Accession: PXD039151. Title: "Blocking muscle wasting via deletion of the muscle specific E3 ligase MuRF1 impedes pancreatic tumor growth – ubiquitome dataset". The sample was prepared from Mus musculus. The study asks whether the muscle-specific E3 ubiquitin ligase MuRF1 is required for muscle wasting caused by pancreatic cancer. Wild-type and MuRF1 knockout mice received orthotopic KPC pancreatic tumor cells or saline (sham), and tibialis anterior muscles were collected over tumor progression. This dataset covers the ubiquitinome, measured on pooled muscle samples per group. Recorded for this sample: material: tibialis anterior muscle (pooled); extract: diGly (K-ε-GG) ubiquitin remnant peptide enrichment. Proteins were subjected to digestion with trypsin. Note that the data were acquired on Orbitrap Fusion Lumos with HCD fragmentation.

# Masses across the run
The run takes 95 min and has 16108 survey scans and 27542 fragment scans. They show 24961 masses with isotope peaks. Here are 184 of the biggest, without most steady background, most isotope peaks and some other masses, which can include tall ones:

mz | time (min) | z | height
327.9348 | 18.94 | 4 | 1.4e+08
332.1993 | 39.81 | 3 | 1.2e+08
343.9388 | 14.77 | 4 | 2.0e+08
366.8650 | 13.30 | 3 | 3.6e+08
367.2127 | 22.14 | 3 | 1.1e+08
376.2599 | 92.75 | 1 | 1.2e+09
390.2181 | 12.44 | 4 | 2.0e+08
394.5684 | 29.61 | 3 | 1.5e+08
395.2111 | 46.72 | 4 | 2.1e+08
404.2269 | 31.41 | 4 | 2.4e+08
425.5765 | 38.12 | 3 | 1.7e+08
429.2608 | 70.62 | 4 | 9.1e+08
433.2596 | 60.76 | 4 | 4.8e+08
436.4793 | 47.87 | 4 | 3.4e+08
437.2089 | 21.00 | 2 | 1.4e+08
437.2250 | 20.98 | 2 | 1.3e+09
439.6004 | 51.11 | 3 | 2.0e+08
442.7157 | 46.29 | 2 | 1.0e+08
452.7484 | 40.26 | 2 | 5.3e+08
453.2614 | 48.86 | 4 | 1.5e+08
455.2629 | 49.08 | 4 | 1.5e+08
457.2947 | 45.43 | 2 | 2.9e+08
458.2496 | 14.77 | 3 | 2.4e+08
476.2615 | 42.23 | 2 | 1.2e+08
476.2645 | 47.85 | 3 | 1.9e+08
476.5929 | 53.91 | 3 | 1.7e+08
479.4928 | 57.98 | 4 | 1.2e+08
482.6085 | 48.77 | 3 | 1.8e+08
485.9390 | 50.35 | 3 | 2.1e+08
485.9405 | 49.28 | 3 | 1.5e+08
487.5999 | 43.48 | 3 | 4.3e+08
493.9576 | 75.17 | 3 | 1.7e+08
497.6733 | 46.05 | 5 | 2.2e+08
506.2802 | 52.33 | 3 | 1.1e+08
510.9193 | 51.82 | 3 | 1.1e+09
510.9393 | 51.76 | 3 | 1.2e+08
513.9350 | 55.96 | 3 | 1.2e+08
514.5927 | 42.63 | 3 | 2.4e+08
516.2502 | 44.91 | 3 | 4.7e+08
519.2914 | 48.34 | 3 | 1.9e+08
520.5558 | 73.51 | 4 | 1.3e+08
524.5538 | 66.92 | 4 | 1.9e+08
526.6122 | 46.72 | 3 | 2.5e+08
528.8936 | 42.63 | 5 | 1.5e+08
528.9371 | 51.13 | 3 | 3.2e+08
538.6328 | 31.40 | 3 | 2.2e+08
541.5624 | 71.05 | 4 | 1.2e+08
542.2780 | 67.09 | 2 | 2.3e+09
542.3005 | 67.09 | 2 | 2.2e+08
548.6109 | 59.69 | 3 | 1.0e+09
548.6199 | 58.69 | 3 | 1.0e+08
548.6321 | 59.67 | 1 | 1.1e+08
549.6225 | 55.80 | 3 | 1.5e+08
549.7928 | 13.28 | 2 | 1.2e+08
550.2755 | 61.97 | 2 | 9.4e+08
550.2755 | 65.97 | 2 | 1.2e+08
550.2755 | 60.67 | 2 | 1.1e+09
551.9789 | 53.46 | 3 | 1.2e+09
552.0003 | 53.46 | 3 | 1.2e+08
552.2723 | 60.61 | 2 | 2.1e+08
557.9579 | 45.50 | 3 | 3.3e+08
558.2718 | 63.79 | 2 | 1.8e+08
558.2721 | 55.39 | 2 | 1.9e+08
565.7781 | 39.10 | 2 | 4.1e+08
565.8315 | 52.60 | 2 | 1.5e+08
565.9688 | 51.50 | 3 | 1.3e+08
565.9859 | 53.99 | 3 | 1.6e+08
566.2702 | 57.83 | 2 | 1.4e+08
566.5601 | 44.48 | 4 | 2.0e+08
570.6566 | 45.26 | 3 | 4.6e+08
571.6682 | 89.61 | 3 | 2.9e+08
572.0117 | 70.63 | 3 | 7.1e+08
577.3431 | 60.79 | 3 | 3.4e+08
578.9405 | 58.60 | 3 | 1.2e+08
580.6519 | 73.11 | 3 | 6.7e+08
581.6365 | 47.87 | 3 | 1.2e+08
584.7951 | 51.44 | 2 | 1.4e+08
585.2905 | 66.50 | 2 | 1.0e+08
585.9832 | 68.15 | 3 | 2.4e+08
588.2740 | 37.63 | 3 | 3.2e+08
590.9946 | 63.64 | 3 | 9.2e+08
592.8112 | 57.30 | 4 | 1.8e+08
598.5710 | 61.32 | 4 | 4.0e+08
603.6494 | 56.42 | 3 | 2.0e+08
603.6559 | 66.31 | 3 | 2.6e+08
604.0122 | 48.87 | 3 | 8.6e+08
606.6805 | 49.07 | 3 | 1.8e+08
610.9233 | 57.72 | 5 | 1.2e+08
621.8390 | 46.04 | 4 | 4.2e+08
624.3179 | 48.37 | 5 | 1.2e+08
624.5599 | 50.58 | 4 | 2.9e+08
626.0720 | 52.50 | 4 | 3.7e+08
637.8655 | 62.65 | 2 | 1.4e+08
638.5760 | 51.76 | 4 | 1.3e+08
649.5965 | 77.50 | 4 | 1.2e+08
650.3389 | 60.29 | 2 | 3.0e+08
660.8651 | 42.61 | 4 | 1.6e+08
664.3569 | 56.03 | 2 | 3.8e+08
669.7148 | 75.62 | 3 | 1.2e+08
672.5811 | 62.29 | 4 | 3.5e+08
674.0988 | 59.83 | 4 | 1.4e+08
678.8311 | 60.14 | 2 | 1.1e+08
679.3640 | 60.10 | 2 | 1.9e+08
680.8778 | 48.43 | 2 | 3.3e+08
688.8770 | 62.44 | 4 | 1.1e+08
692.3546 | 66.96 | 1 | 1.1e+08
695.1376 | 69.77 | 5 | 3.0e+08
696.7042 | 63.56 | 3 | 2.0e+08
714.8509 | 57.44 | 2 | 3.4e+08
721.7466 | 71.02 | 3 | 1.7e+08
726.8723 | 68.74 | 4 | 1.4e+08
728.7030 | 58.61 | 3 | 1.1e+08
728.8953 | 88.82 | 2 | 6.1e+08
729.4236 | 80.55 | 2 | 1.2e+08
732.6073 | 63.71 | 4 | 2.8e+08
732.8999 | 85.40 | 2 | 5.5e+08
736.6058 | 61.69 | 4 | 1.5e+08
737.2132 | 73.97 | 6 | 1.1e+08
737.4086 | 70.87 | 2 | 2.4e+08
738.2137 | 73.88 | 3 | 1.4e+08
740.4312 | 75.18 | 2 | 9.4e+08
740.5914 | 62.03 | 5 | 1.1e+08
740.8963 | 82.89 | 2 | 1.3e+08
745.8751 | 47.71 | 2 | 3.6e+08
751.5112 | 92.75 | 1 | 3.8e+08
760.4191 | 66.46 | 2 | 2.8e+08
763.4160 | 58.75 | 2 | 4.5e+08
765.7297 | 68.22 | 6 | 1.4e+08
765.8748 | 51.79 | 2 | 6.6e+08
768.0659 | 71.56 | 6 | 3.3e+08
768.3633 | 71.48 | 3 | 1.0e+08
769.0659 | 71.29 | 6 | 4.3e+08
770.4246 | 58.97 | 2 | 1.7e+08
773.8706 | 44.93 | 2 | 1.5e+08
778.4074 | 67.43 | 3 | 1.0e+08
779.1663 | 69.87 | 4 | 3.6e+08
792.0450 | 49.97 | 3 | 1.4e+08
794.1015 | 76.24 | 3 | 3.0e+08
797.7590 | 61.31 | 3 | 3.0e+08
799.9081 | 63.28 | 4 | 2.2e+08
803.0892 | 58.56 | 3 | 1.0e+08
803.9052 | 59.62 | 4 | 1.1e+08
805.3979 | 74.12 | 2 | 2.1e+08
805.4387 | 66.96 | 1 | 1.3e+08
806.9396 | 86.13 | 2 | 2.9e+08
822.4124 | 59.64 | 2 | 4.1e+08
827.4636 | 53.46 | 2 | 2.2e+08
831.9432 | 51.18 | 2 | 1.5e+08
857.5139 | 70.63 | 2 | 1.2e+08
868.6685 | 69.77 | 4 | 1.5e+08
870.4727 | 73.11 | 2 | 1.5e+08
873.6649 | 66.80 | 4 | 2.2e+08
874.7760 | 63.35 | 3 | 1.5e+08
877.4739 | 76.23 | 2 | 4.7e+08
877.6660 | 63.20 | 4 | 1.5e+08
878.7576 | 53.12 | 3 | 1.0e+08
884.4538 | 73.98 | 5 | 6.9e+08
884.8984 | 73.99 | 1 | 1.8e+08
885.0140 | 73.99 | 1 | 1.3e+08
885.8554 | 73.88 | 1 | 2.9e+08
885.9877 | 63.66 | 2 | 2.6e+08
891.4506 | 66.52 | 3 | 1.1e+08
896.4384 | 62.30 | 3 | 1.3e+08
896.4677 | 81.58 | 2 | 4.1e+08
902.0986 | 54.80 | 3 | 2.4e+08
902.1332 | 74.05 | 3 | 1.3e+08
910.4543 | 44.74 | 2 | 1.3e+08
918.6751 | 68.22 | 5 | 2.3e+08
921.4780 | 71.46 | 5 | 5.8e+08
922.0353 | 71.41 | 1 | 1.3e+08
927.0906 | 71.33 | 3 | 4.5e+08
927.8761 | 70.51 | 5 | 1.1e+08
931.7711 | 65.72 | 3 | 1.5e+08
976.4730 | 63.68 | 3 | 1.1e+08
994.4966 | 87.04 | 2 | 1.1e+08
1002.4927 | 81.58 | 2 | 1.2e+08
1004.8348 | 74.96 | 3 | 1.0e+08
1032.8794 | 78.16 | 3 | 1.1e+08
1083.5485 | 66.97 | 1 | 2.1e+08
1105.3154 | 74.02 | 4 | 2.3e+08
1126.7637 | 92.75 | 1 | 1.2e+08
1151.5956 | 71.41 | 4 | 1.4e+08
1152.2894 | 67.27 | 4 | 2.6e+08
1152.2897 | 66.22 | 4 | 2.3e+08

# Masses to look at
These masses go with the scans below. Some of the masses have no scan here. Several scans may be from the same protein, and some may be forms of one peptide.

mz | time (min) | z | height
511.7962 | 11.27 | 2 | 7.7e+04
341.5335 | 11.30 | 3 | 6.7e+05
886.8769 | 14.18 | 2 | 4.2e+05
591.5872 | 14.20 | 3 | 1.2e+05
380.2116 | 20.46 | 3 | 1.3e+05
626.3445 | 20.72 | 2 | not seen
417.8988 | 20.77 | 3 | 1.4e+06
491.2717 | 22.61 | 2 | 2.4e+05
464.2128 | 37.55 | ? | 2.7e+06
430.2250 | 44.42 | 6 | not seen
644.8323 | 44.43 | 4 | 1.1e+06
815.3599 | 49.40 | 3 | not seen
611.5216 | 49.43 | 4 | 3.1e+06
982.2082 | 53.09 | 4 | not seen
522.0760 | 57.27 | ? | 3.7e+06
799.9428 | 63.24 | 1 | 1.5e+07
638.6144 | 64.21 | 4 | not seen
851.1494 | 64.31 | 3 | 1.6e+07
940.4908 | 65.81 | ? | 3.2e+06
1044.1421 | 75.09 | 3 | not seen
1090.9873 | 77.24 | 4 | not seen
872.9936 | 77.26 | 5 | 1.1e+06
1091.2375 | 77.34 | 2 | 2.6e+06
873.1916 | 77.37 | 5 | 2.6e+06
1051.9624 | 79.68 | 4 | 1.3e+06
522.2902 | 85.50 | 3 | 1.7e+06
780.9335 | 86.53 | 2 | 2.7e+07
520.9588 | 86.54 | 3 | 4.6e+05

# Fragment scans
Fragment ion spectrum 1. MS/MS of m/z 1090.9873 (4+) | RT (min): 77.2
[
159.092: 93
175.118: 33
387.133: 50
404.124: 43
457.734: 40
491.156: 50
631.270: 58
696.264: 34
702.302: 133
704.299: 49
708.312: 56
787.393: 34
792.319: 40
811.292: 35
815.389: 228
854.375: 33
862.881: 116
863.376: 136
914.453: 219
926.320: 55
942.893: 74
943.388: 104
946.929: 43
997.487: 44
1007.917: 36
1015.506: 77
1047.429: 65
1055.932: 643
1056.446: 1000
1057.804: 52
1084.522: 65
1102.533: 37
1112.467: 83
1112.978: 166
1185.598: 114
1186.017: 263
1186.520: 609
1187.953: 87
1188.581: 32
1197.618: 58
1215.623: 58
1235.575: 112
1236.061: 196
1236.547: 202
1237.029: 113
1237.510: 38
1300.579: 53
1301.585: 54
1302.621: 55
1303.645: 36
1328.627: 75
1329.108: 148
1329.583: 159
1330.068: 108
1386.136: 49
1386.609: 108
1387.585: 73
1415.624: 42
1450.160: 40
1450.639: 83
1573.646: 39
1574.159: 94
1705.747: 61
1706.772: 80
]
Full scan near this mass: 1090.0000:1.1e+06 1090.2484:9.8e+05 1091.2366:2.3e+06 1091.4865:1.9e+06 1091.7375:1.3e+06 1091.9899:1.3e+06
Marked peaks: 175.118 [y1]; 1300.579 [y9]; 1415.624 [y10]; 708.312 [y10^2+]; 862.881 [y13^2+]; 942.893 [y14^2+]; 1055.932 [y16^2+]; 704.299 [y16^3+]; 1112.467 [y17^2+]; 1186.017 [y18^2+]; 1450.160 [y23^2+]; 1573.646 [y25^2+]; 631.270 [b5]; 702.302 [b6]; 815.389 [b7]; 914.453 [b8]; 457.734 [b8^2+]; 1015.506 [b9]; 1102.533 [b10]; 1215.623 [b11]; 1705.747 [b16]; 854.375 [y13-NH3^2+]; 1047.429 [y16-NH3^2+]; 997.487 [b9-H2O]; 1084.522 [b10-H2O]; 1197.618 [b11-H2O]; 787.393 [a7]; 387.133 [internal PEC[+57.0215]]; 404.124 [internal C[+57.0215]GAD]; 696.264 [internal PEC[+57.0215]PPD]; 159.092 [imm(W)]; 863.376 [y13^2+ isotope]; 943.388 [y14^2+ isotope]; 1112.978 [y17^2+ isotope]; 1186.520 [y18^2+ isotope]; 1301.585 [y9 isotope]; 1574.159 [y25^2+ isotope]
Match: HC[+57.0215]GYLALVTSLSC[+57.0215]GADWVFIPEC[+57.0215]PPDDDWEEHLC[+57.0215]RR (90%)
From: ATP-dependent 6-phosphofructokinase, muscle type (Pfkm, P47857)

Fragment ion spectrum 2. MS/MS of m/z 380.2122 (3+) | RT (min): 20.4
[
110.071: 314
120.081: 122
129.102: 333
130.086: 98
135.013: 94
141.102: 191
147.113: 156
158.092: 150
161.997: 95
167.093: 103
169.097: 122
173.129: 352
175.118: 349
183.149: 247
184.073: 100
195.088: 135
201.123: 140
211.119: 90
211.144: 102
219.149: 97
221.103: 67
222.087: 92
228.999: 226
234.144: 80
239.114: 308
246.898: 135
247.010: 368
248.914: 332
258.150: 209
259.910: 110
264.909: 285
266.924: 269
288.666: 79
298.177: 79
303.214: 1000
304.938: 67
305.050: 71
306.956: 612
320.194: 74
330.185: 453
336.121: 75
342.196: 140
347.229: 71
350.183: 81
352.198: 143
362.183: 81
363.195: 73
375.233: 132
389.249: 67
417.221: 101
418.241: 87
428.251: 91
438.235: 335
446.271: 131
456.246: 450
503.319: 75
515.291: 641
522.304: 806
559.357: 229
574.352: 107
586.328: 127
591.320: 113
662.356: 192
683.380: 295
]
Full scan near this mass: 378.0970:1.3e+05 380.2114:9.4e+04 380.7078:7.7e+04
Marked peaks: 175.118 [y1]; 303.214 [y2]; 418.241 [y3]; 515.291 [y4]; 258.150 [y4^2+]; 586.328 [y5]; 683.380 [y6]; 342.196 [y6^2+]; 211.144 [b2]; 298.177 [b3]; 456.246 [b5]; 158.092 [y1-NH3]; 438.235 [b5-H2O]; 183.149 [a2]; 428.251 [a5]
Match: PLSGTPAPN[+0.9840]KR (99%)
From: Myozenin-1 (Myoz1, Q9JK37)

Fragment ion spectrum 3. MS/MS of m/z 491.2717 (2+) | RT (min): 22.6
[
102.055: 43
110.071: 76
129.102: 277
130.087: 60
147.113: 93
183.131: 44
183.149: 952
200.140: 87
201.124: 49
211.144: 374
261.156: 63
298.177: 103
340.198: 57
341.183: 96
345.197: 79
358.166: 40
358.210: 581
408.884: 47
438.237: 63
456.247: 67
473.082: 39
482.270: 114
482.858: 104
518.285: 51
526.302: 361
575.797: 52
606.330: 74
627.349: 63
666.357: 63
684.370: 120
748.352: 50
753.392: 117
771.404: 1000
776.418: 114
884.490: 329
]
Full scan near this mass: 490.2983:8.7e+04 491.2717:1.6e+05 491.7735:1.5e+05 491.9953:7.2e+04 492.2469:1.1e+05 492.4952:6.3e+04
Compared with scan 2, this peptide measures about 157.09 Da lighter. The peaks in common include that scan's b2, b3 and b5. Shifted by that mass: that scan's y3 to 261.156 (y2 here), y4 to 358.210 (y3 here), y6 to 526.302 (y5 here).
Marked peaks: 147.113 [y1]; 261.156 [y2]; 358.210 [y3]; 526.302 [y5]; 627.349 [y6]; 684.370 [y7]; 771.404 [y8]; 884.490 [y9]; 211.144 [b2]; 298.177 [b3]; 456.247 [b5]; 129.102 [y1-H2O]; 130.087 [y1-NH3]; 340.198 [y3-H2O]; 341.183 [y3-NH3]; 666.357 [y7-H2O]; 753.392 [y8-H2O]; 438.237 [b5-H2O]; 606.330 [b7-H2O]; 183.149 [a2]; 482.270 [precursor-H2O^2+]; 201.124 [internal LS]
Match: PLSGTPAPNK (99%)
From: Myozenin-1 (Myoz1, Q9JK37)

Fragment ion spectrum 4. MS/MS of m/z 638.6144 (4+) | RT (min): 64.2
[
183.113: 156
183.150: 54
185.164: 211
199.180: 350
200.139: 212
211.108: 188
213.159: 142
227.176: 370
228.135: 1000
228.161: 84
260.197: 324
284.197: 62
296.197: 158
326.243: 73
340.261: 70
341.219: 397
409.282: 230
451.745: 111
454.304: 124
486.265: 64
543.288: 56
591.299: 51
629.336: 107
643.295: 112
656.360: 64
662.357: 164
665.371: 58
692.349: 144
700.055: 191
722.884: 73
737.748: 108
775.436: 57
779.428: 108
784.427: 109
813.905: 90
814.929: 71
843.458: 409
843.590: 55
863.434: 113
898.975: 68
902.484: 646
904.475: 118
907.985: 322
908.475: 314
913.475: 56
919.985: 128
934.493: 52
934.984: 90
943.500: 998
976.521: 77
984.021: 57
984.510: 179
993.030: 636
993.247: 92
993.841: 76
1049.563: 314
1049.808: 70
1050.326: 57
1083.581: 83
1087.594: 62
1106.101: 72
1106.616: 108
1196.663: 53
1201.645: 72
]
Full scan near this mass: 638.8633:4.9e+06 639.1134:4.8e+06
Marked peaks: 260.197 [y2]; 591.299 [y5]; 692.349 [y6]; 902.484 [y8]; 451.745 [y8^2+]; 1087.594 [y10]; 1201.645 [y11]; 665.371 [y12^2+]; 722.884 [y13^2+]; 779.428 [y14^2+]; 843.458 [y16^2+]; 907.985 [y17^2+]; 943.500 [y18^2+]; 629.336 [y18^3+]; 993.030 [y19^2+]; 662.357 [y19^3+]; 1049.563 [y20^2+]; 700.055 [y20^3+]; 737.748 [y21^3+]; 775.436 [y22^3+]; 228.135 [b2]; 341.219 [b3]; 454.304 [b4]; 656.360 [y12-H2O^2+]; 898.975 [y17-H2O^2+]; 934.493 [y18-H2O^2+]; 934.984 [y18-NH3^2+]; 984.021 [y19-H2O^2+]; 984.510 [y19-NH3^2+]; 211.108 [b2-NH3]; 200.139 [a2]; 185.164 [internal IV-CO]; 199.180 [internal II-CO]; 213.159 [internal IV]; 227.176 [internal II]; 284.197 [internal IVA]; 326.243 [internal IIV]; 340.261 [internal III]; 643.295 [internal PITSED]
Match: LNIIIVAEGAIDKNGKPITSEDIK (99%)
From: ATP-dependent 6-phosphofructokinase, muscle type (Pfkm, P47857)

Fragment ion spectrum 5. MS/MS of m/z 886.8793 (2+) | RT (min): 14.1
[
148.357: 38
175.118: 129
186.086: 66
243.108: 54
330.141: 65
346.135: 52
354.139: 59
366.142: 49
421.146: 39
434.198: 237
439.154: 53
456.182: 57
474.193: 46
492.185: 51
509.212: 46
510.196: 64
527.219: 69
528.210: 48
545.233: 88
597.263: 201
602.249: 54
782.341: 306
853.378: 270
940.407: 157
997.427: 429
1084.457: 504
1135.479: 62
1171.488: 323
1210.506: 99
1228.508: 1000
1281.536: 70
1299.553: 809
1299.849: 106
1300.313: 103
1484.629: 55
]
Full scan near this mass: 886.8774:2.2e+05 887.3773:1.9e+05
Marked peaks: 175.118 [y1]; 434.198 [y4]; 597.263 [y5]; 782.341 [y7]; 853.378 [y8]; 940.407 [y9]; 997.427 [y10]; 1084.457 [y11]; 1171.488 [y12]; 1228.508 [y13]; 1299.553 [y14]; 1484.629 [y16]; 346.135 [b5]; 474.193 [b6]; 545.233 [b7]; 602.249 [b8]; 1210.506 [y13-H2O]; 1281.536 [y14-H2O]; 456.182 [b6-H2O]; 527.219 [b7-H2O]; 528.210 [b7-NH3]; 186.086 [internal GQ]; 243.108 [internal GGQ]; 330.141 [internal SGGQ]
Match: GSSGGQAGSSGSAGQYGSDR (99%)
From: Myozenin-1 (Myoz1, Q9JK37)

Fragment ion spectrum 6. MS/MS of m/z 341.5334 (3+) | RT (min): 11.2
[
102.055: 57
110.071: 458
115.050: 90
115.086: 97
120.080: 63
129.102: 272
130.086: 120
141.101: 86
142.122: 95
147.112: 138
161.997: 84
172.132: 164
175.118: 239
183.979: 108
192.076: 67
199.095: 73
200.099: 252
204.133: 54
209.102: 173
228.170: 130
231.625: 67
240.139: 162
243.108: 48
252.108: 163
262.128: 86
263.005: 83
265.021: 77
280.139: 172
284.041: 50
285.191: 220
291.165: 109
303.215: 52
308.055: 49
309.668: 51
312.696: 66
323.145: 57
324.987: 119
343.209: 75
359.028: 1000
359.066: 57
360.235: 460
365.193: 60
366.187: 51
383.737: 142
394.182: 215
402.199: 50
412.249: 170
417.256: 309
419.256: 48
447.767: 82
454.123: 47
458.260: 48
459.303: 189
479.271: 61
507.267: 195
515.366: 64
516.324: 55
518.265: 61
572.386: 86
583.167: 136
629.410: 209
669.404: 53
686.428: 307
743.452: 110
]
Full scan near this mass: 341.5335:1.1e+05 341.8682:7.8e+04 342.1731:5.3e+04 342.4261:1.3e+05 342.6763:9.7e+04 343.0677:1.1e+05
Marked peaks: 175.118 [y1]; 417.256 [y2]; 516.324 [y3]; 629.410 [y4]; 743.452 [y5]; 280.139 [b3]; 394.182 [b4]; 507.267 [b5]; 262.128 [b3-H2O]; 115.086 [a2]; 366.187 [a4]; 479.271 [a5]; 323.145 [internal AHN]; 365.193 [internal HNL]; 110.071 [imm(H)]
Match: AAHNLVK[+114.0429]R (99%)
From: ATP-dependent 6-phosphofructokinase, muscle type (Pfkm, P47857)

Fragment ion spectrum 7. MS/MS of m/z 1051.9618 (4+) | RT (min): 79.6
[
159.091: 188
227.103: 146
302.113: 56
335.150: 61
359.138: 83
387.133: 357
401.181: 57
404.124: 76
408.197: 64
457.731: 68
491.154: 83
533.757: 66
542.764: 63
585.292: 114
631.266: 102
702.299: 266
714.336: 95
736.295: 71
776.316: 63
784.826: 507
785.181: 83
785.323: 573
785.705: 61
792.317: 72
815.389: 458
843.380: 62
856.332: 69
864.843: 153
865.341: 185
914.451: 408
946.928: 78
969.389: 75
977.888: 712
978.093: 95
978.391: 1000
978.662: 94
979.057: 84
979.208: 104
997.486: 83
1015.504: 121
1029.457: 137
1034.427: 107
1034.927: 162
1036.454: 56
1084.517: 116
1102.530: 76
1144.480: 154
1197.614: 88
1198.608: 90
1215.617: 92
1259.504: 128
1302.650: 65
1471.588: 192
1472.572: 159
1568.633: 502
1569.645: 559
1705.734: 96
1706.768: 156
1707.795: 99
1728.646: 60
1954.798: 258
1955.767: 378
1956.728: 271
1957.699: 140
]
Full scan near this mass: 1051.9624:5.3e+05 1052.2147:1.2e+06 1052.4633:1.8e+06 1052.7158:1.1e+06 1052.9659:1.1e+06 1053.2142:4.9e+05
Against scan 1, the neutral mass is about 156.10 Da lighter. Shared peaks include scan 1's b5, b6, b7, b8, b8^2+, b9, b10 and b11. Moved by the same mass, divided by the ion's charge: scan 1's y9 to 1144.480 (y8 here), y10 to 1259.504 (y9 here), y13^2+ to 784.826 (y12^2+ here), y14^2+ to 864.843 (y13^2+ here), y16^2+ to 977.888 (y15^2+ here).
Marked peaks: 335.150 [y2]; 585.292 [y4]; 714.336 [y5]; 843.380 [y6]; 1029.457 [y7]; 1144.480 [y8]; 1259.504 [y9]; 1471.588 [y11]; 736.295 [y11^2+]; 1568.633 [y12]; 784.826 [y12^2+]; 1728.646 [y13]; 864.843 [y13^2+]; 1954.798 [y15]; 977.888 [y15^2+]; 1034.427 [y16^2+]; 631.266 [b5]; 702.299 [b6]; 815.389 [b7]; 408.197 [b7^2+]; 914.451 [b8]; 457.731 [b8^2+]; 1015.504 [b9]; 1102.530 [b10]; 1215.617 [b11]; 1302.650 [b12]; 776.316 [y12-NH3^2+]; 856.332 [y13-NH3^2+]; 969.389 [y15-NH3^2+]; 997.486 [b9-H2O]; 1084.517 [b10-H2O]; 542.764 [b10-H2O^2+]; 1197.614 [b11-H2O]; 227.103 [internal PE]; 302.113 [internal DW]; 387.133 [internal PEC[+57.0215]]; 401.181 [internal DWV]; 404.124 [internal C[+57.0215]GAD]; 159.091 [imm(W)]; 785.323 [y12^2+ isotope]; 865.341 [y13^2+ isotope]; 978.391 [y15^2+ isotope]; 1034.927 [y16^2+ isotope]; 1198.608 [b11-H2O isotope]; 1569.645 [y12 isotope]
Match: HC[+57.0215]GYLALVTSLSC[+57.0215]GADWVFIPEC[+57.0215]PPDDDWEEHLC[+57.0215]R (99%)
From: ATP-dependent 6-phosphofructokinase, muscle type (Pfkm, P47857)

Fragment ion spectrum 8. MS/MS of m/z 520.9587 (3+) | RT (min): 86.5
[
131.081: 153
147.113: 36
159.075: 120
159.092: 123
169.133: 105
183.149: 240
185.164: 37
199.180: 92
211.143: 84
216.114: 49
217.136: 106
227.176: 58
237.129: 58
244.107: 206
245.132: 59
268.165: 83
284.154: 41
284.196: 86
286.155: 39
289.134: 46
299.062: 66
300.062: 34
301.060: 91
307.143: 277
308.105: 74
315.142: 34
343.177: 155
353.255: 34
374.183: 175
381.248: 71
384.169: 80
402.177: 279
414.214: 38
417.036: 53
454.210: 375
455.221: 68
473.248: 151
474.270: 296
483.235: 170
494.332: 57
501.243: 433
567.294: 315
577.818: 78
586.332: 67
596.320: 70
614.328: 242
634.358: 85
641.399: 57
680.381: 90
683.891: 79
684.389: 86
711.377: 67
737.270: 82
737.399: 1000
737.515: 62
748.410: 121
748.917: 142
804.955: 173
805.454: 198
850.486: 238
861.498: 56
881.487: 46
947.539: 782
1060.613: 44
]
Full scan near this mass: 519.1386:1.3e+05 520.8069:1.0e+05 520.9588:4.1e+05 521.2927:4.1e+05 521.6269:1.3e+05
Marked peaks: 147.113 [y1]; 307.143 [y2]; 454.210 [y3]; 567.294 [y4]; 284.154 [y4^2+]; 680.381 [y5]; 737.399 [y6]; 850.486 [y7]; 947.539 [y8]; 474.270 [y8^2+]; 1060.613 [y9]; 159.075 [b2]; 402.177 [b4]; 501.243 [b5]; 614.328 [b6]; 711.377 [b7]; 881.487 [b9]; 289.134 [y2-H2O]; 384.169 [b4-H2O]; 483.235 [b5-H2O]; 596.320 [b6-H2O]; 131.081 [a2]; 374.183 [a4]; 473.248 [a5]; 586.332 [a6]; 183.149 [internal IP-CO]; 199.180 [internal LL-CO]; 211.143 [internal IP]; 216.114 [internal GW-CO]; 227.176 [internal LL]; 244.107 [internal GW]; 268.165 [internal PIG]; 284.196 [internal IGL]; 286.155 [internal WV]; 308.105 [internal FC[+57.0215]]; 315.142 [internal AGW]; 343.177 [internal GWV]; 381.248 [internal IPIG]; 414.214 [internal AGWV]; 494.332 [internal PIGLL]; 641.399 [internal PIGLLF]; 159.092 [imm(W)]
Match: SAGWVIPIGLLFC[+57.0215]K (99%)
From: Serotransferrin (Tf, Q921I1)

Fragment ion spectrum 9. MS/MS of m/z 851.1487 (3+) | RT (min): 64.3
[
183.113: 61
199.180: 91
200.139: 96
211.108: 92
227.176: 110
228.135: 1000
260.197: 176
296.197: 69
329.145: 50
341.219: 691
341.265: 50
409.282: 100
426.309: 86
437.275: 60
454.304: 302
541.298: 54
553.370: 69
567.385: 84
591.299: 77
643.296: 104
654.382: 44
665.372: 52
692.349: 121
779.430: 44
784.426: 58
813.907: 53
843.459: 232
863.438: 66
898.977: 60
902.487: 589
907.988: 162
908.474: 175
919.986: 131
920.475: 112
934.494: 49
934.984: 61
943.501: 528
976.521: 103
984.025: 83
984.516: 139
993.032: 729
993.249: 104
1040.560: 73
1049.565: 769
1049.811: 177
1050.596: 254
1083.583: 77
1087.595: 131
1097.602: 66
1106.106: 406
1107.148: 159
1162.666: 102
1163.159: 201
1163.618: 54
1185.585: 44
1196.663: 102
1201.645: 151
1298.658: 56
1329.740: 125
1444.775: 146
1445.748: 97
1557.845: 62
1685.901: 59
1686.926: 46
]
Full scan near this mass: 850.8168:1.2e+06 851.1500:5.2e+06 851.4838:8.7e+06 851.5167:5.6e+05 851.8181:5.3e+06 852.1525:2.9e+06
Same neutral mass as scan 4, in a different charge state and at about the same time. Recurring here: scan 4's y11, y12^2+, y14^2+, y16^2+, y17^2+, y18^2+, y19^2+ and y20^2+.
Marked peaks: 260.197 [y2]; 591.299 [y5]; 692.349 [y6]; 902.487 [y8]; 1087.595 [y10]; 1201.645 [y11]; 1329.740 [y12]; 665.372 [y12^2+]; 1444.775 [y13]; 1557.845 [y14]; 779.430 [y14^2+]; 1685.901 [y16]; 843.459 [y16^2+]; 907.988 [y17^2+]; 943.501 [y18^2+]; 993.032 [y19^2+]; 1049.565 [y20^2+]; 1106.106 [y21^2+]; 1162.666 [y22^2+]; 228.135 [b2]; 341.219 [b3]; 454.304 [b4]; 567.385 [b5]; 898.977 [y17-H2O^2+]; 934.494 [y18-H2O^2+]; 934.984 [y18-NH3^2+]; 984.025 [y19-H2O^2+]; 984.516 [y19-NH3^2+]; 1040.560 [y20-H2O^2+]; 1097.602 [y21-NH3^2+]; 211.108 [b2-NH3]; 437.275 [b4-NH3]; 200.139 [a2]; 426.309 [a4]; 199.180 [internal II-CO]; 227.176 [internal II]; 329.145 [internal AEGA]; 643.296 [internal PITSED]; 1163.159 [y22^2+ isotope]
Match: LNIIIVAEGAIDKNGKPITSEDIK (99%)
From: ATP-dependent 6-phosphofructokinase, muscle type (Pfkm, P47857)

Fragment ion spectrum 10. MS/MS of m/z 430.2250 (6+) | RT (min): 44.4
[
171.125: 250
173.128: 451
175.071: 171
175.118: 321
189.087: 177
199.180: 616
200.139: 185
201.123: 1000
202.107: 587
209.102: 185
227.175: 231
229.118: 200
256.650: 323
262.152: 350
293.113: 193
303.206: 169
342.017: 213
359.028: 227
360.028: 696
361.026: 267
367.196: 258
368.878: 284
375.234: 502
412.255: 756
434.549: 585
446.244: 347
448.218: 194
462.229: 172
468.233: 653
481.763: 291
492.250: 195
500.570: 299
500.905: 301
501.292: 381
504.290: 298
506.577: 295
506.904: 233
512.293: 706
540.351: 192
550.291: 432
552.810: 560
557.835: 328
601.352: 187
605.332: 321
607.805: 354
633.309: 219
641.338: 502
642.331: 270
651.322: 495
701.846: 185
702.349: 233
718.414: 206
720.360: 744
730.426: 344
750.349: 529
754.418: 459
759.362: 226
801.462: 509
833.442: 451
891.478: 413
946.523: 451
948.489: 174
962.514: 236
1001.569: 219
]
Marked peaks: 175.118 [y1]; 262.152 [y2]; 375.234 [y3]; 512.293 [y4]; 256.650 [y4^2+]; 641.338 [y5]; 754.418 [y6]; 891.478 [y7]; 446.244 [y7^2+]; 962.514 [y8]; 481.763 [y8^2+]; 550.291 [y9^2+]; 367.196 [y9^3+]; 607.805 [y10^2+]; 651.322 [y11^2+]; 434.549 [y11^3+]; 701.846 [y12^2+]; 468.233 [y12^3+]; 759.362 [y13^2+]; 506.577 [y13^3+]; 227.175 [b2]; 718.414 [b6]; 946.523 [b8]; 750.349 [y13-H2O^2+]; 199.180 [a2]; 173.128 [internal IS-CO]; 189.087 [internal TS]; 200.139 [internal AK]; 201.123 [internal IS]; 209.102 [internal HA]; 229.118 [internal ID]; 293.113 [internal YE]; 702.349 [y12^2+ isotope]
Match: ILAKYEIDLDTSDHAHLEHISR (99%)
From: ATP-dependent 6-phosphofructokinase, muscle type (Pfkm, P47857)

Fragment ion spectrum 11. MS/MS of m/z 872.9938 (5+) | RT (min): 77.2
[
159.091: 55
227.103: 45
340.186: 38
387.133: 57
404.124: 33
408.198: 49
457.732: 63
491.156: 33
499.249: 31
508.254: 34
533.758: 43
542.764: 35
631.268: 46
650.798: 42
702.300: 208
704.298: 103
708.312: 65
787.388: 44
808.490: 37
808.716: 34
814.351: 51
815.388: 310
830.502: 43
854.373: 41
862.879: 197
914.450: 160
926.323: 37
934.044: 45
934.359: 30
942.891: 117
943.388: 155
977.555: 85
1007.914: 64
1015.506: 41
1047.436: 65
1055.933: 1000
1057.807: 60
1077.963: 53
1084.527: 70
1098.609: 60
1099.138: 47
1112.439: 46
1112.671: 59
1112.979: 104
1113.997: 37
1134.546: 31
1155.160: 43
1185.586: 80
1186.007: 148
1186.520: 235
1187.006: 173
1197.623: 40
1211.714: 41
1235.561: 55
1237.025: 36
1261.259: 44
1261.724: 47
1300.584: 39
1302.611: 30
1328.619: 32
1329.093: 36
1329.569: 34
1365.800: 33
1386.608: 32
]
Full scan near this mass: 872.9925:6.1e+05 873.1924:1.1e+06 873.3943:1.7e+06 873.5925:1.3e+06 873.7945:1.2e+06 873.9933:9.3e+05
Same neutral mass as scan 1, in a different charge state and at about the same time. Shared peaks include that scan's b9, y9, y10^2+, y13^2+, y14^2+, y16^2+, y16^3+ and y18^2+.
Marked peaks: 1300.584 [y9]; 650.798 [y9^2+]; 708.312 [y10^2+]; 814.351 [y12^2+]; 862.879 [y13^2+]; 942.891 [y14^2+]; 1055.933 [y16^2+]; 704.298 [y16^3+]; 1186.007 [y18^2+]; 1235.561 [y19^2+]; 631.268 [b5]; 702.300 [b6]; 815.388 [b7]; 408.198 [b7^2+]; 914.450 [b8]; 457.732 [b8^2+]; 1015.506 [b9]; 508.254 [b9^2+]; 854.373 [y13-NH3^2+]; 1047.436 [y16-NH3^2+]; 499.249 [b9-H2O^2+]; 1084.527 [b10-H2O]; 542.764 [b10-H2O^2+]; 1197.623 [b11-H2O]; 787.388 [a7]; 227.103 [internal PE]; 340.186 [internal IPE]; 387.133 [internal PEC[+57.0215]]; 404.124 [internal C[+57.0215]GAD]; 159.091 [imm(W)]; 943.388 [y14^2+ isotope]
Match: HC[+57.0215]GYLALVTSLSC[+57.0215]GADWVFIPEC[+57.0215]PPDDDWEEHLC[+57.0215]RR (90%)
From: ATP-dependent 6-phosphofructokinase, muscle type (Pfkm, P47857)

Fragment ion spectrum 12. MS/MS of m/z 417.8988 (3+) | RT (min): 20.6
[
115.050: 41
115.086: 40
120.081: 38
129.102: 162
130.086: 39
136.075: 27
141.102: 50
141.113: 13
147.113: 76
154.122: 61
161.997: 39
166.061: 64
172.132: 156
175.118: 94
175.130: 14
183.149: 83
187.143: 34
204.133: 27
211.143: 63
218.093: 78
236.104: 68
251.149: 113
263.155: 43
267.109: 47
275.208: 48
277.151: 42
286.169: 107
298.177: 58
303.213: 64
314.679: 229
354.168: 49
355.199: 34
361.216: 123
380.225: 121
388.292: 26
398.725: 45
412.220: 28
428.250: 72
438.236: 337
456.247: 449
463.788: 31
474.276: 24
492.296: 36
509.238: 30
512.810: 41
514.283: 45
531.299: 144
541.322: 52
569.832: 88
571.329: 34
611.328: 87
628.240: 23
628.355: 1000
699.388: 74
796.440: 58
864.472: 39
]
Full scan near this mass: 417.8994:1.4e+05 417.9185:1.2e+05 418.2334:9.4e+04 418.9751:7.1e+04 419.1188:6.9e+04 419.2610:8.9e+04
Compared with scan 2, this peptide measures about 113.06 Da heavier. Shared peaks include scan 2's b2, b3, b5 and y1. Shifted by that mass, divided by the ion's charge: scan 2's y3 to 531.299, y4 to 628.355, y4^2+ to 314.679, y5 to 699.388, y6 to 796.440.
Marked peaks: 175.118 [y1]; 531.299 [y3]; 628.355 [y4]; 314.679 [y4^2+]; 699.388 [y5]; 796.440 [y6]; 398.725 [y6^2+]; 211.143 [b2]; 298.177 [b3]; 355.199 [b4]; 456.247 [b5]; 514.283 [y3-NH3]; 611.328 [y4-NH3]; 438.236 [b5-H2O]; 183.149 [a2]; 428.250 [a5]; 412.220 [precursor-NH3^3+]
Match: PLSGTPAPNK[+114.0429]R (99%)
From: Myozenin-1 (Myoz1, Q9JK37)

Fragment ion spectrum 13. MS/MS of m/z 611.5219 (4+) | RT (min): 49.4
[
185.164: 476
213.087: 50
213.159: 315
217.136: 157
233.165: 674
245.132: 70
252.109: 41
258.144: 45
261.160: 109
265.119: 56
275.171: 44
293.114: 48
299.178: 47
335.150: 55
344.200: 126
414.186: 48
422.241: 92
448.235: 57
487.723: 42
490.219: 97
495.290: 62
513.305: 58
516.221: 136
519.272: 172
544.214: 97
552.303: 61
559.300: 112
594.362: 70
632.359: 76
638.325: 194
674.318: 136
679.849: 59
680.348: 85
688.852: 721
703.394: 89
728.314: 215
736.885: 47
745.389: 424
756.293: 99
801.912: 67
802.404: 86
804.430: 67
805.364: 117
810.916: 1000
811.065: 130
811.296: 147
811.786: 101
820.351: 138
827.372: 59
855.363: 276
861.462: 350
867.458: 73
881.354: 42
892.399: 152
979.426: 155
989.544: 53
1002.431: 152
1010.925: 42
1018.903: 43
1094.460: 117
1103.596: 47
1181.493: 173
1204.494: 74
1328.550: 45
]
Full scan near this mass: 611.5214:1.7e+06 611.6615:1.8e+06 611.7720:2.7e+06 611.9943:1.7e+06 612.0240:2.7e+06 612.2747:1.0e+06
Marked peaks: 275.171 [y2]; 422.241 [y3]; 559.300 [y4]; 674.318 [y5]; 805.364 [y6]; 892.399 [y7]; 979.426 [y8]; 490.219 [y8^2+]; 1094.460 [y9]; 1181.493 [y10]; 1328.550 [y11]; 820.351 [y14^2+]; 728.314 [y18^3+]; 261.160 [b2]; 258.144 [y2-NH3]; 1002.431 [b17-H2O^2+]; 233.165 [a2]; 544.214 [internal YENH]
Match: FIYENHPDVFSDSSMDHFQK (99%)
From: Myozenin-1 (Myoz1, Q9JK37)

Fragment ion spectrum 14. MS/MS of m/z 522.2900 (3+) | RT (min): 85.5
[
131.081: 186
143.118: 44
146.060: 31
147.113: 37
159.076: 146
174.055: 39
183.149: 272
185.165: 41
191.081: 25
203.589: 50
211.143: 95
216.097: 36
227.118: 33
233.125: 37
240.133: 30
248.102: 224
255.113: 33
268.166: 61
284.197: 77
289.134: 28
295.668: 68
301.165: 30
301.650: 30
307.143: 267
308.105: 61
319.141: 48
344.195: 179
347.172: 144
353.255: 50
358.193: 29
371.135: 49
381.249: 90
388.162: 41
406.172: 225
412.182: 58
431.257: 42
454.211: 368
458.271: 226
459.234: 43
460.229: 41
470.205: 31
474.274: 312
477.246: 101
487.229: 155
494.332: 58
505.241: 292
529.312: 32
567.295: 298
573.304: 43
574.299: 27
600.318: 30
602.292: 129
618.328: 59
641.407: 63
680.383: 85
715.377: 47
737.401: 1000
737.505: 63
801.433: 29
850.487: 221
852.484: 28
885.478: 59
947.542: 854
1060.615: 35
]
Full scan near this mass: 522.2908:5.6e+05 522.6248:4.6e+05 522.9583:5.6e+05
Compared with scan 8, this peptide measures about 3.99 Da heavier. Recurring here: that scan's y3, y4, y5, y6, y7, y8, y8^2+ and y9. Shifted by that mass: scan 8's b4 to 406.172, b5 to 505.241, b6 to 618.328, b7 to 715.377, b9 to 885.478.
Marked peaks: 147.113 [y1]; 307.143 [y2]; 454.211 [y3]; 567.295 [y4]; 680.383 [y5]; 737.401 [y6]; 850.487 [y7]; 947.542 [y8]; 474.274 [y8^2+]; 1060.615 [y9]; 159.076 [b2]; 216.097 [b3]; 406.172 [b4]; 505.241 [b5]; 618.328 [b6]; 715.377 [b7]; 885.478 [b9]; 289.134 [y2-H2O]; 388.162 [b4-H2O]; 487.229 [b5-H2O]; 600.318 [b6-H2O]; 131.081 [a2]; 477.246 [a5]; 183.149 [internal IP-CO]; 211.143 [internal IP]; 248.102 [internal GW[+3.9949]]; 268.166 [internal PIG]; 284.197 [internal IGL]; 308.105 [internal FC[+57.0215]]; 319.141 [internal AGW[+3.9949]]; 347.172 [internal GW[+3.9949]V]; 381.249 [internal IPIG]; 494.332 [internal PIGLL]; 641.407 [internal PIGLLF]
Match: SAGW[+3.9949]VIPIGLLFC[+57.0215]K (90%)
From: Serotransferrin (Tf, Q921I1)

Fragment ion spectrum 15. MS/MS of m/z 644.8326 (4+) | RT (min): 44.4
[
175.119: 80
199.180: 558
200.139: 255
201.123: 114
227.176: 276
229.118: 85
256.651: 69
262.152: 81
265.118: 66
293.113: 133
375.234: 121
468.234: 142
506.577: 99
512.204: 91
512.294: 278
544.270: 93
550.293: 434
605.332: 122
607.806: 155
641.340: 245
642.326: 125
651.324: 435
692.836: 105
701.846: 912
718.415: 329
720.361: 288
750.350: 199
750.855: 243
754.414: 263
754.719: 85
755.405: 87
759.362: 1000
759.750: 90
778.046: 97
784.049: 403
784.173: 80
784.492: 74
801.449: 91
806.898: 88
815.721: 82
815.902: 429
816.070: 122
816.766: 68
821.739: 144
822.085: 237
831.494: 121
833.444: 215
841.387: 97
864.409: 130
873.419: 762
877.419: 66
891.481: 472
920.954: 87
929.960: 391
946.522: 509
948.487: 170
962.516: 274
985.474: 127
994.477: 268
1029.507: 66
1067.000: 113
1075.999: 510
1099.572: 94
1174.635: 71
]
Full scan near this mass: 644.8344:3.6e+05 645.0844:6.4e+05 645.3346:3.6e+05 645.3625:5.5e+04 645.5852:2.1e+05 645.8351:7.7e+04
The same neutral mass as scan 10, at another charge and at about the same time. The peaks in common include that scan's y8, y9^2+, y10^2+, y11^2+, y12^2+, y12^3+, y13^2+ and y13^3+.
Marked peaks: 175.119 [y1]; 262.152 [y2]; 375.234 [y3]; 512.294 [y4]; 256.651 [y4^2+]; 641.340 [y5]; 754.414 [y6]; 891.481 [y7]; 962.516 [y8]; 1099.572 [y9]; 550.293 [y9^2+]; 607.806 [y10^2+]; 651.324 [y11^2+]; 701.846 [y12^2+]; 468.234 [y12^3+]; 759.362 [y13^2+]; 506.577 [y13^3+]; 815.902 [y14^2+]; 544.270 [y14^3+]; 873.419 [y15^2+]; 929.960 [y16^2+]; 994.477 [y17^2+]; 1075.999 [y18^2+]; 784.049 [y20^3+]; 821.739 [y21^3+]; 227.176 [b2]; 718.415 [b6]; 831.494 [b7]; 946.522 [b8]; 1174.635 [b10]; 642.326 [y11-H2O^2+]; 692.836 [y12-H2O^2+]; 750.350 [y13-H2O^2+]; 750.855 [y13-NH3^2+]; 806.898 [y14-H2O^2+]; 864.409 [y15-H2O^2+]; 920.954 [y16-H2O^2+]; 985.474 [y17-H2O^2+]; 1067.000 [y18-H2O^2+]; 199.180 [a2]; 200.139 [internal AK]; 201.123 [internal IS]; 229.118 [internal ID]; 265.118 [internal YE-CO]; 293.113 [internal YE]
Match: ILAKYEIDLDTSDHAHLEHISR (99%)
From: ATP-dependent 6-phosphofructokinase, muscle type (Pfkm, P47857)

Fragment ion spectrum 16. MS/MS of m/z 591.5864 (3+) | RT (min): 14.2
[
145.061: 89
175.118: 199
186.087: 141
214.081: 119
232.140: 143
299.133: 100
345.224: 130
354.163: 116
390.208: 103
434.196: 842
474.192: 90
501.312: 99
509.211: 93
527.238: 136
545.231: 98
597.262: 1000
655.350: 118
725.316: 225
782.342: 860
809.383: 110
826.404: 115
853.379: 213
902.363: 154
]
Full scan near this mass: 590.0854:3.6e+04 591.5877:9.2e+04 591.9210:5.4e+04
The same neutral mass as scan 5, in a different charge state and at about the same time. Shared peaks include that scan's b6, b7, y1, y4, y5, y7 and y8.
Marked peaks: 175.118 [y1]; 434.196 [y4]; 597.262 [y5]; 299.133 [y5^2+]; 725.316 [y6]; 782.342 [y7]; 853.379 [y8]; 145.061 [b2]; 474.192 [b6]; 545.231 [b7]; 354.163 [y6-H2O^2+]; 214.081 [b3-H2O]; 902.363 [b12-H2O]; 186.087 [internal GQ]
Match: GSSGGQAGSSGSAGQYGSDR (90%)
From: Myozenin-1 (Myoz1, Q9JK37)

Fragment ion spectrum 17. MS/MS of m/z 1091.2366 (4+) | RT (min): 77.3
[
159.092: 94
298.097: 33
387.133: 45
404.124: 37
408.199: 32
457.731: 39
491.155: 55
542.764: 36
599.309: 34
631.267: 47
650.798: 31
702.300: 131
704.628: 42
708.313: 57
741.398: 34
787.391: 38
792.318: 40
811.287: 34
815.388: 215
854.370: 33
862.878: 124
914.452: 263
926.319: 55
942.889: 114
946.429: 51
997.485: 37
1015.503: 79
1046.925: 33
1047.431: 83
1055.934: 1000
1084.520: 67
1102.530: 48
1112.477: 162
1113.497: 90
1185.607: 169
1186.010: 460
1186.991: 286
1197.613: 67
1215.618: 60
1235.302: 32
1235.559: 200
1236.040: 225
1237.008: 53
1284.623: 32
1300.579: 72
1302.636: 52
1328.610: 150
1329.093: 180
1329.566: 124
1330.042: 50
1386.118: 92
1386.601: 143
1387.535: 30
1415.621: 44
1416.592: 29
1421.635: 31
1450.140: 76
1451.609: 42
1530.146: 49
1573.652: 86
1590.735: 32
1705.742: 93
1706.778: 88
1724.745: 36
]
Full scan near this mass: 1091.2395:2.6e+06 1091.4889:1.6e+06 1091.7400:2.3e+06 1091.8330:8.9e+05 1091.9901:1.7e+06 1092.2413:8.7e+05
Marked peaks: 741.398 [y5]; 1300.579 [y9]; 650.798 [y9^2+]; 1415.621 [y10]; 708.313 [y10^2+]; 1724.745 [y13]; 862.878 [y13^2+]; 942.889 [y14^2+]; 1055.934 [y16^2+]; 1112.477 [y17^2+]; 1186.010 [y18^2+]; 1235.559 [y19^2+]; 1328.610 [y20^2+]; 1386.118 [y21^2+]; 1421.635 [y22^2+]; 1450.140 [y23^2+]; 1530.146 [y24^2+]; 1573.652 [y25^2+]; 298.097 [b2]; 631.267 [b5]; 702.300 [b6]; 815.388 [b7]; 408.199 [b7^2+]; 914.452 [b8]; 457.731 [b8^2+]; 1015.503 [b9]; 1102.530 [b10]; 1215.618 [b11]; 1302.636 [b12]; 1590.735 [b15]; 1705.742 [b16]; 946.429 [b17^2+]; 854.370 [y13-NH3^2+]; 1046.925 [y16-H2O^2+]; 1047.431 [y16-NH3^2+]; 997.485 [b9-H2O]; 1084.520 [b10-H2O]; 542.764 [b10-H2O^2+]; 1197.613 [b11-H2O]; 599.309 [b11-H2O^2+]; 1284.623 [b12-H2O]; 787.391 [a7]; 387.133 [internal PEC[+57.0215]]; 404.124 [internal C[+57.0215]GAD]; 159.092 [imm(W)]
Match: HC[+57.0215]GYLALVTSLSC[+57.0215]GADWVFIPEC[+57.0215]PPDDDWEEHLC[+57.0215]RR as its M+1 isotope (99%)
From: ATP-dependent 6-phosphofructokinase, muscle type (Pfkm, P47857)

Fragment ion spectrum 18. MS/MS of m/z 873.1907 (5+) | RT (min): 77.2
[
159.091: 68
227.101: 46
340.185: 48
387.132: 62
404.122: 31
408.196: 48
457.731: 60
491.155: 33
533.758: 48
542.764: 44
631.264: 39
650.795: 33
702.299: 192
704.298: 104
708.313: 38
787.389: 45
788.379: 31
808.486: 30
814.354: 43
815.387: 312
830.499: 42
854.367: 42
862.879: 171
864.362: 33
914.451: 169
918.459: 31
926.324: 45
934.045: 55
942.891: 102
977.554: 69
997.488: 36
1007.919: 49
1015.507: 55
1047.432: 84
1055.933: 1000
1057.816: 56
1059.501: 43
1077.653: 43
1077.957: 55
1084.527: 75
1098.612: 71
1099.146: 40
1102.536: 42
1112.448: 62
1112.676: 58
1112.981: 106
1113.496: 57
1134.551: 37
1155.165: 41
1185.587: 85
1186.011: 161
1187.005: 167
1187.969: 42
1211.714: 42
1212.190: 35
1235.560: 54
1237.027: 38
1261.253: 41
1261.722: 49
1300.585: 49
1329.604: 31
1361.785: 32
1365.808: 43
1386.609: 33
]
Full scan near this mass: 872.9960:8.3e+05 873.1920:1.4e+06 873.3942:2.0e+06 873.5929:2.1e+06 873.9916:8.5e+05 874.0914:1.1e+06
Marked peaks: 1300.585 [y9]; 650.795 [y9^2+]; 708.313 [y10^2+]; 814.354 [y12^2+]; 862.879 [y13^2+]; 942.891 [y14^2+]; 1055.933 [y16^2+]; 704.298 [y16^3+]; 1186.011 [y18^2+]; 1235.560 [y19^2+]; 631.264 [b5]; 702.299 [b6]; 815.387 [b7]; 408.196 [b7^2+]; 914.451 [b8]; 457.731 [b8^2+]; 1015.507 [b9]; 1102.536 [b10]; 854.367 [y13-NH3^2+]; 1047.432 [y16-NH3^2+]; 997.488 [b9-H2O]; 1084.527 [b10-H2O]; 542.764 [b10-H2O^2+]; 787.389 [a7]; 227.101 [internal PE]; 340.185 [internal IPE]; 387.132 [internal PEC[+57.0215]]; 404.122 [internal C[+57.0215]GAD]; 159.091 [imm(W)]
Match: HC[+57.0215]GYLALVTSLSC[+57.0215]GADWVFIPEC[+57.0215]PPDDDWEEHLC[+57.0215]RR as its M+1 isotope (90%)
From: ATP-dependent 6-phosphofructokinase, muscle type (Pfkm, P47857)

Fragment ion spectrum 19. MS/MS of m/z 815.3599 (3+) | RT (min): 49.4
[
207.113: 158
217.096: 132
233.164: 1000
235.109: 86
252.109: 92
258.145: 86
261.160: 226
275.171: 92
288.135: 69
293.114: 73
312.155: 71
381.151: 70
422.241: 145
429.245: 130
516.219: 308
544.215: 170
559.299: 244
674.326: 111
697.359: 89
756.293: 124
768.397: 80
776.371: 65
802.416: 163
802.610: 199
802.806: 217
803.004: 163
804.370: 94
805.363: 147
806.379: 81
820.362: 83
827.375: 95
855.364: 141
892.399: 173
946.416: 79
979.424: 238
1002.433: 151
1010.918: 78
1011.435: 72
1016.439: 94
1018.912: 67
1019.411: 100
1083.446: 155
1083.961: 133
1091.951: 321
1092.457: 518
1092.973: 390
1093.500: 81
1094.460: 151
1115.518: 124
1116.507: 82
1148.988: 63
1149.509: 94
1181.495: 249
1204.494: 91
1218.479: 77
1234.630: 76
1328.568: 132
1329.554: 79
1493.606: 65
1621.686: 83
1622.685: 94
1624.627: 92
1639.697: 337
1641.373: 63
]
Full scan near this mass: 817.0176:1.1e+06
Marked peaks: 275.171 [y2]; 422.241 [y3]; 559.299 [y4]; 674.326 [y5]; 805.363 [y6]; 892.399 [y7]; 979.424 [y8]; 1094.460 [y9]; 1181.495 [y10]; 1328.568 [y11]; 1639.697 [y14]; 820.362 [y14^2+]; 1091.951 [y18^2+]; 261.160 [b2]; 804.370 [b6]; 1016.439 [b8]; 1115.518 [b9]; 1011.435 [b17^2+]; 1148.988 [b19^2+]; 258.145 [y2-NH3]; 1622.685 [y14-NH3]; 1083.446 [y18-NH3^2+]; 1621.686 [b14-NH3]; 1002.433 [b17-H2O^2+]; 233.164 [a2]; 776.371 [a6]; 207.113 [internal FS-CO]; 217.096 [internal FS-H2O]; 235.109 [internal FS]; 252.109 [internal NH]; 293.114 [internal YE]; 312.155 [internal PDV]; 381.151 [internal ENH]; 544.215 [internal YENH]; 1092.457 [y18^2+ isotope]
Match: FIYENHPDVFSDSSMDHFQK as its M+1 isotope (90%)
From: Myozenin-1 (Myoz1, Q9JK37)

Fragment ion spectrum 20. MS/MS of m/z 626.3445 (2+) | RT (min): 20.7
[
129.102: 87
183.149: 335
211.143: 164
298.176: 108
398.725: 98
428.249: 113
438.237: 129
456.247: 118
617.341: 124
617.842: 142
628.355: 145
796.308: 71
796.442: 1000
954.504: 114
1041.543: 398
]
Same neutral mass as scan 12, in a different charge state and at about the same time. Recurring here: that scan's b2, b3, b5, y4, y6 and y6^2+.
Marked peaks: 628.355 [y4]; 796.442 [y6]; 398.725 [y6^2+]; 954.504 [y8]; 1041.543 [y9]; 211.143 [b2]; 298.176 [b3]; 456.247 [b5]; 438.237 [b5-H2O]; 183.149 [a2]; 428.249 [a5]; 617.341 [precursor-H2O^2+]; 617.842 [precursor-H2O^2+ isotope]
Match: PLSGTPAPNK[+114.0429]R (90%)
From: Myozenin-1 (Myoz1, Q9JK37)

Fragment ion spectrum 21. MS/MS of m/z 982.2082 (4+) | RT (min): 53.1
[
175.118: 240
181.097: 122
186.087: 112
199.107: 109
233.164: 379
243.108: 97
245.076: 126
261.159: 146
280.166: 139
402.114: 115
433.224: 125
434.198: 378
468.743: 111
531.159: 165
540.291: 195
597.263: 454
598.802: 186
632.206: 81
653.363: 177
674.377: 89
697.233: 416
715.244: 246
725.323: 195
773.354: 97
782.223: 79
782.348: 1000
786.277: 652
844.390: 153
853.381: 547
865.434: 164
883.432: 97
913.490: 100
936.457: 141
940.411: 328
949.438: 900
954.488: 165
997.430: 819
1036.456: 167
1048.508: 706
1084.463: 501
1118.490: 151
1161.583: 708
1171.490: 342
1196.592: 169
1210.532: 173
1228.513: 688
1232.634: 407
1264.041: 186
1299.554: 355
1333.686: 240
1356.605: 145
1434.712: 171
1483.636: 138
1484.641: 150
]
Marked peaks: 175.118 [y1]; 434.198 [y4]; 597.263 [y5]; 725.323 [y6]; 782.348 [y7]; 853.381 [y8]; 940.411 [y9]; 997.430 [y10]; 1084.463 [y11]; 1171.490 [y12]; 1228.513 [y13]; 1299.554 [y14]; 1484.641 [y16]; 1036.456 [y22^2+]; 261.159 [b2]; 233.164 [a2]; 181.097 [internal PT-H2O]; 186.087 [internal GQ]; 199.107 [internal PT]; 243.108 [internal GGQ]
Match: FLPTVGGQLETAGQGFSYGK[+114.0429]GSSGGQAGSSGSAGQYGSDR as its M+1 isotope (90%)
From: Myozenin-1 (Myoz1, Q9JK37)

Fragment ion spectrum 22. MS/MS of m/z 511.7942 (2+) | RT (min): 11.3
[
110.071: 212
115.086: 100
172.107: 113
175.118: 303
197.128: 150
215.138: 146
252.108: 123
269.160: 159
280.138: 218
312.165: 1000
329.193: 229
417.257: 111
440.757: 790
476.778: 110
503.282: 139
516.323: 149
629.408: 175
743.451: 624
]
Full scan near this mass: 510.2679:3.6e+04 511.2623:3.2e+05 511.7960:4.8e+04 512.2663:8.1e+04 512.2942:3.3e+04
Same neutral mass as scan 6, in a different charge state and at about the same time. The peaks in common include that scan's b3, y1, y2, y3, y4 and y5.
Marked peaks: 175.118 [y1]; 417.257 [y2]; 516.323 [y3]; 629.408 [y4]; 743.451 [y5]; 440.757 [y6^2+]; 280.138 [b3]; 115.086 [a2]; 503.282 [precursor-NH3^2+]; 252.108 [internal HN]; 110.071 [imm(H)]
Match: AAHNLVK[+114.0429]R (99%)
From: ATP-dependent 6-phosphofructokinase, muscle type (Pfkm, P47857)

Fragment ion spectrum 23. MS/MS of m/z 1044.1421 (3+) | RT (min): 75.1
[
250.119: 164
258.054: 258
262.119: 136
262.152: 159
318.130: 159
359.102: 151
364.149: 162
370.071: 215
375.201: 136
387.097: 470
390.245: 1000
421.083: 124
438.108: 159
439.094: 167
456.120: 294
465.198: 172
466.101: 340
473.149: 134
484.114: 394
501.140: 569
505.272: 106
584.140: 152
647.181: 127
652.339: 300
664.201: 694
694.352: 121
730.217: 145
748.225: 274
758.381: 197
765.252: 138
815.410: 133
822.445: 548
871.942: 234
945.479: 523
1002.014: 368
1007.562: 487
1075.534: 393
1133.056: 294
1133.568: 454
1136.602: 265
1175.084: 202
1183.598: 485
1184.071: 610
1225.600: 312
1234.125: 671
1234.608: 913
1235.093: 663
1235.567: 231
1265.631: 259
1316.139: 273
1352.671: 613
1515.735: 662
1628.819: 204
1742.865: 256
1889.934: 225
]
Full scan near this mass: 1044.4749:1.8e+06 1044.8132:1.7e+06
Marked peaks: 390.245 [y3]; 505.272 [y4]; 652.339 [y5]; 822.445 [y7]; 1007.562 [y9]; 1136.602 [y10]; 1265.631 [y11]; 1352.671 [y12]; 1515.735 [y13]; 758.381 [y13^2+]; 1628.819 [y14]; 1742.865 [y15]; 871.942 [y15^2+]; 1889.934 [y16]; 945.479 [y16^2+]; 1002.014 [y17^2+]; 1075.534 [y18^2+]; 1133.056 [y19^2+]; 1183.598 [y20^2+]; 1234.125 [y21^2+]; 258.054 [b2]; 387.097 [b3]; 501.140 [b4]; 664.201 [b5]; 765.252 [b6]; 1175.084 [y20-NH3^2+]; 1225.600 [y21-NH3^2+]; 370.071 [b3-NH3]; 484.114 [b4-NH3]; 647.181 [b5-NH3]; 748.225 [b6-NH3]; 359.102 [a3]; 262.119 [internal FN]; 318.130 [internal TTD]; 364.149 [internal TDF]; 375.201 [internal IFN]; 465.198 [internal TTDF]; 1133.568 [y19^2+ isotope]
Match: C[+57.0215]N[-17.0265]ENYTTDFIFNLYSEEGKGIFDSRK (70%)
From: ATP-dependent 6-phosphofructokinase, muscle type (Pfkm, P47857), if the peptide is right

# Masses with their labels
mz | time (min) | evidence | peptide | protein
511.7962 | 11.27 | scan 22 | AAHNLVK[+114.0429]R | Pfkm
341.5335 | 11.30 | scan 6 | AAHNLVK[+114.0429]R | Pfkm
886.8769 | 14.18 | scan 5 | GSSGGQAGSSGSAGQYGSDR | Myoz1
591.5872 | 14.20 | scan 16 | GSSGGQAGSSGSAGQYGSDR | Myoz1
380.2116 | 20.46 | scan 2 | PLSGTPAPN[+0.9840]KR | Myoz1
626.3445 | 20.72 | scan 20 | PLSGTPAPNK[+114.0429]R | Myoz1
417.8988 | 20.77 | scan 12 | PLSGTPAPNK[+114.0429]R | Myoz1
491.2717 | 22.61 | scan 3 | PLSGTPAPNK | Myoz1
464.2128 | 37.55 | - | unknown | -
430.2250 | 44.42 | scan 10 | ILAKYEIDLDTSDHAHLEHISR | Pfkm
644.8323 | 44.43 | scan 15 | ILAKYEIDLDTSDHAHLEHISR | Pfkm
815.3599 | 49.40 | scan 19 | FIYENHPDVFSDSSMDHFQK as its M+1 isotope | Myoz1
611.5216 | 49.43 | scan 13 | FIYENHPDVFSDSSMDHFQK | Myoz1
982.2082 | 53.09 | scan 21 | FLPTVGGQLETAGQGFSYGK[+114.0429]GSSGGQAGSSGSAGQYGSDR as its M+1 isotope | Myoz1
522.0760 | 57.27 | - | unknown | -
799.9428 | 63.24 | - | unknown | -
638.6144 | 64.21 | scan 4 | LNIIIVAEGAIDKNGKPITSEDIK | Pfkm
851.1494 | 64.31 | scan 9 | LNIIIVAEGAIDKNGKPITSEDIK | Pfkm
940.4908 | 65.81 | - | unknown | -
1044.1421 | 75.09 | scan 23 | C[+57.0215]N[-17.0265]ENYTTDFIFNLYSEEGKGIFDSRK (uncertain) | Pfkm, if the peptide is right
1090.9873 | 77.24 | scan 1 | HC[+57.0215]GYLALVTSLSC[+57.0215]GADWVFIPEC[+57.0215]PPDDDWEEHLC[+57.0215]RR | Pfkm
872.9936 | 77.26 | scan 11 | HC[+57.0215]GYLALVTSLSC[+57.0215]GADWVFIPEC[+57.0215]PPDDDWEEHLC[+57.0215]RR | Pfkm
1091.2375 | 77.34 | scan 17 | HC[+57.0215]GYLALVTSLSC[+57.0215]GADWVFIPEC[+57.0215]PPDDDWEEHLC[+57.0215]RR as its M+1 isotope | Pfkm
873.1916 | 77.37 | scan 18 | HC[+57.0215]GYLALVTSLSC[+57.0215]GADWVFIPEC[+57.0215]PPDDDWEEHLC[+57.0215]RR as its M+1 isotope | Pfkm
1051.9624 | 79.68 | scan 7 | HC[+57.0215]GYLALVTSLSC[+57.0215]GADWVFIPEC[+57.0215]PPDDDWEEHLC[+57.0215]R | Pfkm
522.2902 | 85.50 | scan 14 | SAGW[+3.9949]VIPIGLLFC[+57.0215]K | Tf
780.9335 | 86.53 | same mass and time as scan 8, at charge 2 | SAGWVIPIGLLFC[+57.0215]K | Tf
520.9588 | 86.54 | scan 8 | SAGWVIPIGLLFC[+57.0215]K | Tf

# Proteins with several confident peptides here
- Scans 1, 4, 6, 7, 9, 10, 11, 15, 17, 18 and 22: 5 peptides of ATP-dependent 6-phosphofructokinase, muscle type (Pfkm, P47857). These scans cover residues 101-108, 211-246, 257-280 and 751-772 of its 780 residues. Scan 23 may belong here too.
- Scans 2, 3, 5, 12, 13, 16, 19, 20 and 21: 5 peptides of Myozenin-1 (Myoz1, Q9JK37). These scans cover residues 2-12 and 70-129 of its 296 residues.